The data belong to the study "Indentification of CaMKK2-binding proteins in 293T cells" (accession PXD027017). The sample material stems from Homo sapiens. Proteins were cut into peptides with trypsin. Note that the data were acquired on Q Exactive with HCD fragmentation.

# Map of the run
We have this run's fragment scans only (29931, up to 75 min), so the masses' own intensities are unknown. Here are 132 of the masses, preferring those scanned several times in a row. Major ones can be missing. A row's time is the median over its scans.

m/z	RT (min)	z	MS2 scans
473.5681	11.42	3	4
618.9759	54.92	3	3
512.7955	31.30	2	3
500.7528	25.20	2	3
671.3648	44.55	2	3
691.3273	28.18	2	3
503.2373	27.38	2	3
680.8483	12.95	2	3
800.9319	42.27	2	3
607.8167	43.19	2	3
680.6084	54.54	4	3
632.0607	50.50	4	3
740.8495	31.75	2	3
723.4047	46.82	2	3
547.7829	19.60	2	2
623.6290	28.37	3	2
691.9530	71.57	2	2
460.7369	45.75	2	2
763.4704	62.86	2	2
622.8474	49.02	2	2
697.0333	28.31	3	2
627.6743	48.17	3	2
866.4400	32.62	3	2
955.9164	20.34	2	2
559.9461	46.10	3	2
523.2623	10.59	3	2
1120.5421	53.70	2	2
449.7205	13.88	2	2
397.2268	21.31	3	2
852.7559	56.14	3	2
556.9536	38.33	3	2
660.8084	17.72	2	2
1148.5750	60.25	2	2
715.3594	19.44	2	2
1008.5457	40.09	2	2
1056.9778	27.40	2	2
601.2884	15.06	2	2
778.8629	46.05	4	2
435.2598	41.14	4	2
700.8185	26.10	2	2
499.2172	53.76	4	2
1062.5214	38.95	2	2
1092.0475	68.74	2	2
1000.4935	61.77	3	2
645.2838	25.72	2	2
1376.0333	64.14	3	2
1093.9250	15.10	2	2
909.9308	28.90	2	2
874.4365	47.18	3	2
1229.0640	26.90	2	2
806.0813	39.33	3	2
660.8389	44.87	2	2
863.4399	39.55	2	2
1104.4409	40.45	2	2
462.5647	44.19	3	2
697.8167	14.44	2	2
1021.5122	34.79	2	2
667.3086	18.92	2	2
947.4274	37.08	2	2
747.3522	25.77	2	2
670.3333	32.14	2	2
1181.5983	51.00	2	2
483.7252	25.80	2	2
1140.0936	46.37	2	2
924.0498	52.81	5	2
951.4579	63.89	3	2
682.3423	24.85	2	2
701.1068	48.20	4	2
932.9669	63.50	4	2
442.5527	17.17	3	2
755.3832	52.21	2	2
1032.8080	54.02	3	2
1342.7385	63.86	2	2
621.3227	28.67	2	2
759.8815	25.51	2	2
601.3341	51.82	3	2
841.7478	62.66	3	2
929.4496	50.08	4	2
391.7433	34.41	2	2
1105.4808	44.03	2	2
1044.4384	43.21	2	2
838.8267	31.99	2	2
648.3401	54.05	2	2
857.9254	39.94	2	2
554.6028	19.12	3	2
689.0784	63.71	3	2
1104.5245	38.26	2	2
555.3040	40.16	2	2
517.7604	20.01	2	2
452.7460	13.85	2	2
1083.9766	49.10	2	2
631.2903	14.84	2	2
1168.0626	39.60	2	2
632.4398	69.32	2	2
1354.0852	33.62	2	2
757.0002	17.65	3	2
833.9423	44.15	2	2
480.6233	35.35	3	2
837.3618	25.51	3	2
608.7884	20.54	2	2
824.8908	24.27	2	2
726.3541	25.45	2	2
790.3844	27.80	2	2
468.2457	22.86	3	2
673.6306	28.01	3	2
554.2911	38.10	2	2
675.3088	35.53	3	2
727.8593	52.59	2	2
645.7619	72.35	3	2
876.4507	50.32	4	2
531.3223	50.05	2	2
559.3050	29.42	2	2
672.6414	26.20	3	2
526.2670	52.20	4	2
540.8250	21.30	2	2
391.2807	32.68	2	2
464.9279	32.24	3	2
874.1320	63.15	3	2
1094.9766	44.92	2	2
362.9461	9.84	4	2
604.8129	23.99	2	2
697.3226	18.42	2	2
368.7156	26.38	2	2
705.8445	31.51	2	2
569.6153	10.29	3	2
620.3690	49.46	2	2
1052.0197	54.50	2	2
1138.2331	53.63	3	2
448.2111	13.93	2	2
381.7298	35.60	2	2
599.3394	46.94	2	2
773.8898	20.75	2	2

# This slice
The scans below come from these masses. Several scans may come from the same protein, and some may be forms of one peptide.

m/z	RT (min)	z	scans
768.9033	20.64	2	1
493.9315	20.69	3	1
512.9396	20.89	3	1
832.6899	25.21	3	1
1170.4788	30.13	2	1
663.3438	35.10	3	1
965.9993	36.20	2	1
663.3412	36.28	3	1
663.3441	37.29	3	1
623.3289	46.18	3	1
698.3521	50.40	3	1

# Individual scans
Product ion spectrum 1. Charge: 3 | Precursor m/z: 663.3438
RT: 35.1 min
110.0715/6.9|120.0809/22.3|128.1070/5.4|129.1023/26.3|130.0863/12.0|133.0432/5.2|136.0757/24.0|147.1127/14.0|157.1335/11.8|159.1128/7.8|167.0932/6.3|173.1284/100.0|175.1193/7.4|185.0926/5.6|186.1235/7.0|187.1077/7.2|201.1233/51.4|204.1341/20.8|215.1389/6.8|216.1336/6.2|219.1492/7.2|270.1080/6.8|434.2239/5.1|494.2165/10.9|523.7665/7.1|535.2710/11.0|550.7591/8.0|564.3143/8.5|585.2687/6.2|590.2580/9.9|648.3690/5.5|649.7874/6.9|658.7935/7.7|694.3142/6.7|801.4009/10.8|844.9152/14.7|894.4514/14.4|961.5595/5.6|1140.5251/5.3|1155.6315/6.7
Fragment assignments:
- 147.1127: y1+ +K
- 204.1341: y2+ +G
- 167.0932: y3++ +E
- 434.2239: y4+ +T
- 535.2710: y5+ +T
- 961.5595: y9+
- 1155.6315: y10+ +H[+57.0215]
- 801.4009: y15++
- 844.9152: y16++ +S
- 894.4514: y17++ +V
- 201.1233: b2+ +TV
- 129.1023: y1-H2O+
- 130.0863: y1-NH3+
- 186.1235: y2-H2O+
- 187.1077: y2-NH3+
- 173.1284: a2+
- 215.1389: internal-IT
- 110.0715: imm H
- 133.0432: imm C(cam)
Best match: TVVSGSC[+57.0215]AAH[+57.0215]SLLITTEGK - 0.90
Protein: Protein RCC2 (RCC2, Q9P258)

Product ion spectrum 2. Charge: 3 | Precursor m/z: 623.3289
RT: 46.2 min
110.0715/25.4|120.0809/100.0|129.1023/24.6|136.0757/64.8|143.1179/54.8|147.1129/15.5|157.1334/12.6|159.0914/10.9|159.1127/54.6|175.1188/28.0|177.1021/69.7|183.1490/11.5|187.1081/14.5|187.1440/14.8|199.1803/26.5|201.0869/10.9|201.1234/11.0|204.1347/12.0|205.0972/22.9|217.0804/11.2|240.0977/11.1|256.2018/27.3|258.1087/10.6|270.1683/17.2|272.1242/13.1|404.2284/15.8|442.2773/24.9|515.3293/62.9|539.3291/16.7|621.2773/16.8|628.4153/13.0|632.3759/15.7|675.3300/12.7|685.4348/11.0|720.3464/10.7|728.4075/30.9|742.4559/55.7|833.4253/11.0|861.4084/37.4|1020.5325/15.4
Fragment assignments:
- 175.1188: y1+ +R
- 621.2773: y6+
- 720.3464: y7+ +V
- 833.4253: y8+ +I
- 143.1179: a1+
- 256.2018: a2+
- 110.0715: imm H
Best match: [+57.0215]-LIEGLSHEVIVSAAC[+57.0215]GR - 0.30
Protein: Protein RCC2 (RCC2, Q9P258), if the peptide is right

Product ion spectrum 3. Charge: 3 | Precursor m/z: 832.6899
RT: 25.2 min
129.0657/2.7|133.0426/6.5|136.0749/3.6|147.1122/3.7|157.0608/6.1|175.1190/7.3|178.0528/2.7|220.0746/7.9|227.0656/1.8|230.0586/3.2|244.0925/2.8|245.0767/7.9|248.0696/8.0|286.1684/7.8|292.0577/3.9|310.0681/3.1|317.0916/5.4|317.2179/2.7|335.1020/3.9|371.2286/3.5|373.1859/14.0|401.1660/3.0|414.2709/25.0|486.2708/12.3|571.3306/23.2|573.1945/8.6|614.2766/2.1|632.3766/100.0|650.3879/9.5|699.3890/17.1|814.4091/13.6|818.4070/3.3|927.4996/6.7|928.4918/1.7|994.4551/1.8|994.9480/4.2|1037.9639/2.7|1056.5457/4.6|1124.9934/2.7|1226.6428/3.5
Fragment assignments:
- 175.1190: y1+ +R
- 571.3306: y6+
- 286.1684: y6++
- 699.3890: y8+ +GA
- 814.4091: y9+ +D
- 927.4996: y10+ +L
- 1056.5457: y11+ +E
- 1226.6428: y13+ +GL
- 994.4551: y22++
- 1037.9639: y23++ +S
- 1124.9934: y25++ +SS
- 248.0696: b2+ +C[+57.0215]S
- 335.1020: b3+ +S
- 230.0586: b2-H2O+
- 317.0916: b3-H2O+
- 133.0426: a1+
- 220.0746: a2+
- 244.0925: internal-DGA
Best match: C[+57.0215]SSSSGGGSSGDEDGLELDGAPGGGKR - 0.90
Protein: Protein RCC2 (RCC2, Q9P258)

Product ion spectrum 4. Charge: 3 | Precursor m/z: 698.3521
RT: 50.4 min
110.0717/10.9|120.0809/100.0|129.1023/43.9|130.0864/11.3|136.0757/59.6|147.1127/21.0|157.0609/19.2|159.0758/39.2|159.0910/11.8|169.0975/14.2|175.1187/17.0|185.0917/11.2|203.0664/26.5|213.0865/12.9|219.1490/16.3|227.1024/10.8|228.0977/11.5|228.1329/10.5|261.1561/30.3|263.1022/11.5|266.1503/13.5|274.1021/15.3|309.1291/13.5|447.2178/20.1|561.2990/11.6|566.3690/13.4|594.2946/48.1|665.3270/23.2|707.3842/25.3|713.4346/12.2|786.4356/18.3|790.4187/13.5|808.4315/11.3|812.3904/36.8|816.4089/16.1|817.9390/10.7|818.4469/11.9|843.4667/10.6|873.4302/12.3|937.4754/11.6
Fragment assignments:
- 147.1127: y1+ +K
- 261.1561: y2+ +N
- 447.2178: y4+ +GE
- 665.3270: y6+ +AF
- 812.3904: y7+ +F
- 309.1291: b2+ +NH[+57.0215]
- 594.2946: b5+ +TLA
- 707.3842: b6+ +L
- 808.4315: b7+ +T
- 937.4754: b8+ +E
- 129.1023: y1-H2O+
- 130.0864: y1-NH3+
- 790.4187: b7-H2O+
- 159.0758: internal-TG
- 110.0717: imm H
- 120.0809: imm F
Best match: NH[+57.0215]TLALTETGSVFAFGENK - 0.60; else [+57.0215]-NHTLALTETGSVFAFGENK - 0.15
Too few site-determining ions to place the modification firmly.
Protein: Protein RCC2 (RCC2, Q9P258), if the peptide is right

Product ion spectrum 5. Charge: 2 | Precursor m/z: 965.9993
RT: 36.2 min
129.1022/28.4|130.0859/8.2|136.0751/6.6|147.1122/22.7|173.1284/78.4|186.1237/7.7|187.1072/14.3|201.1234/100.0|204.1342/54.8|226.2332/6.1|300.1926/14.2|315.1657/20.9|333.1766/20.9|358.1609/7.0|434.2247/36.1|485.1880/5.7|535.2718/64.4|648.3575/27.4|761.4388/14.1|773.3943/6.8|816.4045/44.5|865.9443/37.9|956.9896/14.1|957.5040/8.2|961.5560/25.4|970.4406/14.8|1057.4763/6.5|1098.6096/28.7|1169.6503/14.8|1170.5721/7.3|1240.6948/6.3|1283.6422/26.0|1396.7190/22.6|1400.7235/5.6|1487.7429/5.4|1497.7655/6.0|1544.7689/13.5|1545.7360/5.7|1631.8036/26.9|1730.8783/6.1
Compared with scan 1, this peptide measures about 57.03 Da lighter. Recurring here: that scan's b2+, y1+, y2+, y4+, y5+ and y9+. Shifted by that mass, divided by the ion's charge: scan 1's y10+ to 1098.6096, y16++ to 816.4045, y17++ to 865.9443.
Fragment assignments:
- 147.1122: y1+ +K
- 204.1342: y2+ +G
- 333.1766: y3+ +E
- 434.2247: y4+ +T
- 535.2718: y5+ +T
- 648.3575: y6+ +I
- 761.4388: y7+ +L
- 961.5560: y9+ +SL
- 1098.6096: y10+ +H
- 1169.6503: y11+ +A
- 1240.6948: y12+ +A
- 1400.7235: y13+ +C[+57.0215]
- 1487.7429: y14+ +S
- 1544.7689: y15+ +G
- 1631.8036: y16+ +S
- 816.4045: y16++
- 1730.8783: y17+ +V
- 865.9443: y17++
- 201.1234: b2+ +TV
- 300.1926: b3+ +V
- 970.4406: b10+
- 1057.4763: b11+ +S
- 1170.5721: b12+ +L
- 1283.6422: b13+ +L
- 1396.7190: b14+ +I
- 1497.7655: b15+ +T
- 129.1022: y1-H2O+
- 130.0859: y1-NH3+
- 186.1237: y2-H2O+
- 187.1072: y2-NH3+
- 315.1657: y3-H2O+
- 173.1284: a2+
- 956.9896: parent-H2O++
Best match: TVVSGSC[+57.0215]AAHSLLITTEGK - 0.99
Protein: Protein RCC2 (RCC2, Q9P258)

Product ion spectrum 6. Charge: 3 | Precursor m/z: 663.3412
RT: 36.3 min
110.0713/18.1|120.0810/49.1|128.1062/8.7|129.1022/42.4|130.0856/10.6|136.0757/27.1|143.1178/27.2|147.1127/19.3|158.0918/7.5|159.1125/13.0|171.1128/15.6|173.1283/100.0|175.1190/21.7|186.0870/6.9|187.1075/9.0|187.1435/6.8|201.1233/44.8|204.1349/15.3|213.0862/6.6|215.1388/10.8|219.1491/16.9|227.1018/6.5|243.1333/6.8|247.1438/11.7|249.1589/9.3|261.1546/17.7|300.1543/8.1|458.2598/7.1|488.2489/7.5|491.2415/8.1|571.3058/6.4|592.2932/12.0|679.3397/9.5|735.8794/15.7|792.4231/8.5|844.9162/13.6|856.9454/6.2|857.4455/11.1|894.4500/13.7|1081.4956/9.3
Fragment assignments:
- 147.1127: y1+ +K
- 204.1349: y2+ +G
- 491.2415: y4+ +TE[+57.0215]
- 592.2932: y5+ +T
- 844.9162: y16++
- 894.4500: y17++ +V
- 201.1233: b2+ +TV
- 129.1022: y1-H2O+
- 130.0856: y1-NH3+
- 187.1075: y2-NH3+
- 173.1283: a2+
- 110.0713: imm H
Best match: TVVSGSC[+57.0215]AAHSLLITTE[+57.0215]GK - 0.35
Protein: Protein RCC2 (RCC2, Q9P258), if the peptide is right

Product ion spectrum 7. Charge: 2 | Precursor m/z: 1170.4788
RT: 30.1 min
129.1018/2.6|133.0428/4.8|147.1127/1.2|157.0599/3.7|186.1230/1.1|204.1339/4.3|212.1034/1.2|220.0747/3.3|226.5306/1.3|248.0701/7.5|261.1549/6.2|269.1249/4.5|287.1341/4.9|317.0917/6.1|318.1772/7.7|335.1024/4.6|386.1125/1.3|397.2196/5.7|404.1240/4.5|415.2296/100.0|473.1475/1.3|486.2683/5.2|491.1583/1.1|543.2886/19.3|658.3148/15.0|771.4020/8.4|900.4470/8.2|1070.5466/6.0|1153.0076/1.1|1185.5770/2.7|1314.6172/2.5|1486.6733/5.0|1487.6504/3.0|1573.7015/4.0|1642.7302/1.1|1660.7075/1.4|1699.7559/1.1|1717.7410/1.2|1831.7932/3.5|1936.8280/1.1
Relative to scan 3, this peptide measures about 156.10 Da lighter. Recurring here: that scan's b2+ and b3+. Shifted by that mass: scan 3's y6+ to 415.2296 (y5+ here), y8+ to 543.2886 (y7+ here), y9+ to 658.3148 (y8+ here), y10+ to 771.4020 (y9+ here), y11+ to 900.4470 (y10+ here).
Fragment assignments:
- 147.1127: y1+ +K
- 204.1339: y2+ +G
- 261.1549: y3+ +G
- 318.1772: y4+ +G
- 415.2296: y5+ +P
- 486.2683: y6+ +A
- 543.2886: y7+ +G
- 658.3148: y8+ +D
- 771.4020: y9+ +L
- 900.4470: y10+ +E
- 1070.5466: y12+ +GL
- 1185.5770: y13+ +D
- 1314.6172: y14+ +E
- 1486.6733: y16+ +GD
- 1573.7015: y17+ +S
- 1717.7410: y19+ +GS
- 1831.7932: y21+ +GG
- 248.0701: b2+ +C[+57.0215]S
- 335.1024: b3+ +S
- 129.1018: y1-H2O+
- 186.1230: y2-H2O+
- 1642.7302: y18-H2O+
- 1699.7559: y19-H2O+
- 317.0917: b3-H2O+
- 404.1240: b4-H2O+
- 491.1583: b5-H2O+
- 133.0428: a1+
- 220.0747: a2+
- 212.1034: internal-PGG
- 269.1249: internal-PGGG
Best match: C[+57.0215]SSSSGGGSSGDEDGLELDGAPGGGK - 0.99
Protein: Protein RCC2 (RCC2, Q9P258)

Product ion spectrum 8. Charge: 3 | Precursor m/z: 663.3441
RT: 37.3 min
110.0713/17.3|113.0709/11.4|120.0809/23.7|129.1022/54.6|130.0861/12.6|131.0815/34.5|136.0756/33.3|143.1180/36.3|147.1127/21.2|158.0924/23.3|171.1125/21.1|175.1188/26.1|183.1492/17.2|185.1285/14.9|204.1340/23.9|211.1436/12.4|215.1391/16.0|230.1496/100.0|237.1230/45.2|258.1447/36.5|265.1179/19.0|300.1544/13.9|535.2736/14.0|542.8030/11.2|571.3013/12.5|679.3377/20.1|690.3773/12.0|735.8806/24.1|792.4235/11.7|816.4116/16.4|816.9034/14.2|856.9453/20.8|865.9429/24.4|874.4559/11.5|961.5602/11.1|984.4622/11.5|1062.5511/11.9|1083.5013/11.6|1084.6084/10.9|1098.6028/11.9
Fragment assignments:
- 147.1127: y1+ +K
- 204.1340: y2+ +G
- 535.2736: y5+ +TTE
- 961.5602: y9+
- 1098.6028: y10+ +H
- 816.4116: y16++
- 865.9429: y17++ +V
- 258.1447: b2+ +[+57.0215]-TV
- 129.1022: y1-H2O+
- 130.0861: y1-NH3+
- 856.9453: y17-H2O++
- 131.0815: a1+
- 230.1496: a2+
- 215.1391: internal-IT
- 110.0713: imm H
Best match: [+57.0215]-TVVSGSC[+57.0215]AAHSLLITTEGK - 0.35
Protein: Protein RCC2 (RCC2, Q9P258), if the peptide is right

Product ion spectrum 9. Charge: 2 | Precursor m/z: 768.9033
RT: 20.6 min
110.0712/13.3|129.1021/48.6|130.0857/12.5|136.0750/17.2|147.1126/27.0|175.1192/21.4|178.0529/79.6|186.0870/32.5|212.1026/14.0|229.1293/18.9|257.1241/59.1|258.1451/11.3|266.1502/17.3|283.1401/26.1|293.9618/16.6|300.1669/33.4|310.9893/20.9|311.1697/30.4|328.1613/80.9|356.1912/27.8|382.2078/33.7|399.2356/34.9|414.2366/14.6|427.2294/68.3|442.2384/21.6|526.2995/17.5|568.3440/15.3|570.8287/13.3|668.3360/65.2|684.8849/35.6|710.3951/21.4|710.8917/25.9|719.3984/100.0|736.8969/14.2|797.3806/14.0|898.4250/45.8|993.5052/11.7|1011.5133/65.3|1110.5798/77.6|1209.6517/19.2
Fragment assignments:
- 147.1126: y1+ +K
- 442.2384: y3+ +H[+57.0215]T
- 668.3360: y5+ +PE
- 797.3806: y6+ +E
- 898.4250: y7+ +T
- 1011.5133: y8+ +I
- 1110.5798: y9+ +V
- 1209.6517: y10+ +V
- 186.0870: b3+ +AGG
- 257.1241: b4+ +A
- 328.1613: b5+ +A
- 427.2294: b6+ +V
- 526.2995: b7+ +V
- 129.1021: y1-H2O+
- 130.0857: y1-NH3+
- 993.5052: y8-H2O+
- 229.1293: a4+
- 300.1669: a5+
- 399.2356: a6+
- 110.0712: imm H
Best match: AGGAAVVITEPEH[+57.0215]TK - 0.70
Protein: Protein RCC2 (RCC2, Q9P258), if the peptide is right

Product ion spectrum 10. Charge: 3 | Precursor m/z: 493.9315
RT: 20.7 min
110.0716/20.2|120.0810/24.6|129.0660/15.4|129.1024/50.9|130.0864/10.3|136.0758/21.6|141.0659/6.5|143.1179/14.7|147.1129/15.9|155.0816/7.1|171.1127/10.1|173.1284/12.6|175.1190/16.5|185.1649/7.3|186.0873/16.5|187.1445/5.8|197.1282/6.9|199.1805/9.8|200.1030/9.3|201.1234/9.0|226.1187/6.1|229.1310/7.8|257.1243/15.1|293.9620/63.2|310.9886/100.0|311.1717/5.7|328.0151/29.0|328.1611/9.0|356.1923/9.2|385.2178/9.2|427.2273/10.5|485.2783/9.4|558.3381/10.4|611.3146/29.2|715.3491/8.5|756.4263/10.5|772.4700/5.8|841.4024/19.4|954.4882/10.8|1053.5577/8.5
Fragment assignments:
- 147.1129: y1+ +K
- 385.2178: y3+ +HT
- 611.3146: y5+ +PE
- 841.4024: y7+ +TE
- 954.4882: y8+ +I
- 1053.5577: y9+ +V
- 129.0660: b2+ +AG
- 186.0873: b3+ +G
- 257.1243: b4+ +A
- 328.1611: b5+ +A
- 427.2273: b6+ +V
- 129.1024: y1-H2O+
- 130.0864: y1-NH3+
- 229.1310: a4+
- 200.1030: internal-GAA
- 110.0716: imm H
Best match: AGGAAVVITEPEHTK - 0.99
Protein: Protein RCC2 (RCC2, Q9P258)

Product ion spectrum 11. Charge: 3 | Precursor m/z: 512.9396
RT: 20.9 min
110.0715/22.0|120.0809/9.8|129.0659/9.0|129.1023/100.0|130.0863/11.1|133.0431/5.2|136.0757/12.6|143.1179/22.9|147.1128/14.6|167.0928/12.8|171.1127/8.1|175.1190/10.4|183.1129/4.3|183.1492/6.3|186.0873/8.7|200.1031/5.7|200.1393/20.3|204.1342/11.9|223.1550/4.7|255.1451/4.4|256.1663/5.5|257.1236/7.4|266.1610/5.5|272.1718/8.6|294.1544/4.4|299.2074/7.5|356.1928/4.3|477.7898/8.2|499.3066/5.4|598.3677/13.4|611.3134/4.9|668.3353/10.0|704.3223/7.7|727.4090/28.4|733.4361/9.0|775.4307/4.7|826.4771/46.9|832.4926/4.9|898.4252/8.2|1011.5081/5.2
Fragment assignments:
- 147.1128: y1+ +K
- 668.3353: y5+
- 898.4252: y7+ +TE
- 1011.5081: y8+ +I
- 129.0659: b2+ +AG
- 186.0873: b3+ +G
- 257.1236: b4+ +A
- 129.1023: y1-H2O+
- 130.0863: y1-NH3+
- 110.0715: imm H
Best match: AGGAAVVITEPEH[+57.0215]TK - 0.45; else AGGAAVVITEPE[+57.0215]HTK - 0.15; else AGGAAVVITE[+57.0215]PEHTK - 0.15
Too few site-determining ions to place the modification firmly.
Protein: Protein RCC2 (RCC2, Q9P258), if the peptide is right

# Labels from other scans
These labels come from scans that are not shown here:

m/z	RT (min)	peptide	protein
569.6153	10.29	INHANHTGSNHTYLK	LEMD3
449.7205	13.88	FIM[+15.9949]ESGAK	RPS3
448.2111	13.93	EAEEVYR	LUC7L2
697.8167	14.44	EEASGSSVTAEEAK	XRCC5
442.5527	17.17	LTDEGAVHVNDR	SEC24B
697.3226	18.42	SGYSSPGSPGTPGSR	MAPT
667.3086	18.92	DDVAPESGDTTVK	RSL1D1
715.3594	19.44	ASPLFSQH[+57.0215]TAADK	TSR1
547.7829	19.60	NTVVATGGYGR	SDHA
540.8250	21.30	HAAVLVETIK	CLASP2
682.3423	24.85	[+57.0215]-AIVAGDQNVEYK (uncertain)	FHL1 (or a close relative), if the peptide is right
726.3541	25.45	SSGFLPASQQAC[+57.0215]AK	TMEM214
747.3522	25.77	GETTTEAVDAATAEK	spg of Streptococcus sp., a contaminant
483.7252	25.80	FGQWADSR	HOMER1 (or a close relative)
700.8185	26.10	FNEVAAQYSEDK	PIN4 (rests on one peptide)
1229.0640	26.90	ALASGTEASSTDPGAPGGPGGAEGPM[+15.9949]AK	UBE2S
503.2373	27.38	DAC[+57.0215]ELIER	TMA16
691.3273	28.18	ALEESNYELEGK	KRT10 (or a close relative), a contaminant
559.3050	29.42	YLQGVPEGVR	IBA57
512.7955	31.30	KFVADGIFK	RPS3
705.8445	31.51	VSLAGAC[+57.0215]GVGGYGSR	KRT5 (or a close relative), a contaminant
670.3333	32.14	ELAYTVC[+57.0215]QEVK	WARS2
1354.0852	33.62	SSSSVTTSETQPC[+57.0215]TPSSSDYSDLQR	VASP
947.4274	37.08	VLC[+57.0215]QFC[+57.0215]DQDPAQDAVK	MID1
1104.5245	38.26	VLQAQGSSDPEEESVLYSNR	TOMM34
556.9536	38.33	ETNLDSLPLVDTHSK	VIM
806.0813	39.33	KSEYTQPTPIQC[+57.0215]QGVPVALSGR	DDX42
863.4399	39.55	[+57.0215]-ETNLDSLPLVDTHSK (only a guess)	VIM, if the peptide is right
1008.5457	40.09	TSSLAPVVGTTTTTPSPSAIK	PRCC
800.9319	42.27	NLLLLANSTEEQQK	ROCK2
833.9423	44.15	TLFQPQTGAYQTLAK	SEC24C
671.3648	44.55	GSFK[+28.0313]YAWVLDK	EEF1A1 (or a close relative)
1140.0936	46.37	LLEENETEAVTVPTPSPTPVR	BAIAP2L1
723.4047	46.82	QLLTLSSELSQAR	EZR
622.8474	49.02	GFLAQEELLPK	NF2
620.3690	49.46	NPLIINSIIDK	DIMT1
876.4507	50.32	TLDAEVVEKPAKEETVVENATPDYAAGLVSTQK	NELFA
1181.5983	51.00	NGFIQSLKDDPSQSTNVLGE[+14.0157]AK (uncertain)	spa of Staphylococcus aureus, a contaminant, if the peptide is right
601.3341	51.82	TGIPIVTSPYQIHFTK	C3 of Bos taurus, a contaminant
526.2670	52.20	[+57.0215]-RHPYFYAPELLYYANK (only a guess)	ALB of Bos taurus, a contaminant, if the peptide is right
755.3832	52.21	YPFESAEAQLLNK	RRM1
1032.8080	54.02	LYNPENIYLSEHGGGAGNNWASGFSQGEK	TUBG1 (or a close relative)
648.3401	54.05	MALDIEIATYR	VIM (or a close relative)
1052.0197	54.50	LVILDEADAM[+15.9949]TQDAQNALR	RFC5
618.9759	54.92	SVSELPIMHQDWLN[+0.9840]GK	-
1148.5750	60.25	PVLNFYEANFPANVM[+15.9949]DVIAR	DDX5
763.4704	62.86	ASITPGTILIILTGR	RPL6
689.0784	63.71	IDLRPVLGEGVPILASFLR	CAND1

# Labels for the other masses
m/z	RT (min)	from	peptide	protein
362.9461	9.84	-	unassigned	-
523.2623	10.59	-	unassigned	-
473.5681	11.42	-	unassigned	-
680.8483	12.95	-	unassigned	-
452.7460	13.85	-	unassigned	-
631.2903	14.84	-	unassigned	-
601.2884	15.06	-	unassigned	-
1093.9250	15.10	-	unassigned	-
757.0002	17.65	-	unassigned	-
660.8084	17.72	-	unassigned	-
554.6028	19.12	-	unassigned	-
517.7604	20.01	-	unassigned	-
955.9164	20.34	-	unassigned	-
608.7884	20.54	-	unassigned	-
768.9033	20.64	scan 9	AGGAAVVITEPEH[+57.0215]TK (uncertain)	RCC2, if the peptide is right
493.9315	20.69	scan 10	AGGAAVVITEPEHTK	RCC2
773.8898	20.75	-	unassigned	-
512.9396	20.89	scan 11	AGGAAVVITEPEH[+57.0215]TK (only a guess)	RCC2, if the peptide is right
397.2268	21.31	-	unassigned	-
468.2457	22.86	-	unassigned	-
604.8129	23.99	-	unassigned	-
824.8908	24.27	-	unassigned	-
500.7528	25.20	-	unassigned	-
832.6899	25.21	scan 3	C[+57.0215]SSSSGGGSSGDEDGLELDGAPGGGKR	RCC2
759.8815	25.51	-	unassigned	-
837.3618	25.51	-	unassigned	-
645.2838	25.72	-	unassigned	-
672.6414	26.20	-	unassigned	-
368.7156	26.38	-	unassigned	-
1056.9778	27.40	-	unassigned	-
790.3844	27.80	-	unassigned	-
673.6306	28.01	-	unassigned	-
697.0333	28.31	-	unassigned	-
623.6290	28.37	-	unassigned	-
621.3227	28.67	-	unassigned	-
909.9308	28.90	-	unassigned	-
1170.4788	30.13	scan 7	C[+57.0215]SSSSGGGSSGDEDGLELDGAPGGGK	RCC2
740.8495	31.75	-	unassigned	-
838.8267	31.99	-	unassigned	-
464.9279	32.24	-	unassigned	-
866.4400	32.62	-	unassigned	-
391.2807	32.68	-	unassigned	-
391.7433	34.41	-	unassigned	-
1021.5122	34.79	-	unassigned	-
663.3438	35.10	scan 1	TVVSGSC[+57.0215]AAH[+57.0215]SLLITTEGK	RCC2
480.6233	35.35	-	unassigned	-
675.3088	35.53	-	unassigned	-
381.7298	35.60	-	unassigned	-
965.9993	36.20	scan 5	TVVSGSC[+57.0215]AAHSLLITTEGK	RCC2
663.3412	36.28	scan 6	TVVSGSC[+57.0215]AAHSLLITTE[+57.0215]GK (only a guess)	RCC2, if the peptide is right
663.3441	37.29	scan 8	[+57.0215]-TVVSGSC[+57.0215]AAHSLLITTEGK (only a guess)	RCC2, if the peptide is right
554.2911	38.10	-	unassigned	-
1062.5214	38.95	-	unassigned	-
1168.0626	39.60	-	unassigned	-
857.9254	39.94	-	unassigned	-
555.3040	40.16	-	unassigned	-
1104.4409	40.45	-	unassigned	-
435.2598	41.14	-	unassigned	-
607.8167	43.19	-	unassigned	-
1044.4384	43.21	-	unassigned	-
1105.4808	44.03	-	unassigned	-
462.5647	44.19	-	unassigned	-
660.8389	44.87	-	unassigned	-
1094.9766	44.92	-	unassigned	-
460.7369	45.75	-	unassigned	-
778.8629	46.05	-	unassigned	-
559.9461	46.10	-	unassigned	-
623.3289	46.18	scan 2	[+57.0215]-LIEGLSHEVIVSAAC[+57.0215]GR (only a guess)	RCC2, if the peptide is right
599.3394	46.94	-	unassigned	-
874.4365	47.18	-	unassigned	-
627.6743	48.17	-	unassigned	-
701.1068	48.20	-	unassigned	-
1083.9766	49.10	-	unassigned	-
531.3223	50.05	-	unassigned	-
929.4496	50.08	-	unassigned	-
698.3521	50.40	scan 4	NH[+57.0215]TLALTETGSVFAFGENK (uncertain)	RCC2, if the peptide is right
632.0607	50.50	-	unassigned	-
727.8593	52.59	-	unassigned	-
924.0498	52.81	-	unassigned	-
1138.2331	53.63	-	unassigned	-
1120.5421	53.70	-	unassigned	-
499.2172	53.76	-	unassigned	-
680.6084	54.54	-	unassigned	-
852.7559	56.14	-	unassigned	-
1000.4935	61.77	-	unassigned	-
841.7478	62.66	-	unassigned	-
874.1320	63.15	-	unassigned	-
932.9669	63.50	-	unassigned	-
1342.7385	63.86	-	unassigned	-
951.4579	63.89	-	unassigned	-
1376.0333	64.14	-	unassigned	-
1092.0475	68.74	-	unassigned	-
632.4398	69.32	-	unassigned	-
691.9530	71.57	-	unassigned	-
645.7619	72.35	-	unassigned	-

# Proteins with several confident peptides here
- Scans 1, 3, 5, 7 and 10: 4 peptides of Protein RCC2 (RCC2, Q9P258). These scans cover residues 42-68, 78-92 and 152-170 of its 522 residues. Scans 2, 4, 6, 8, 9 and 11 may belong here too.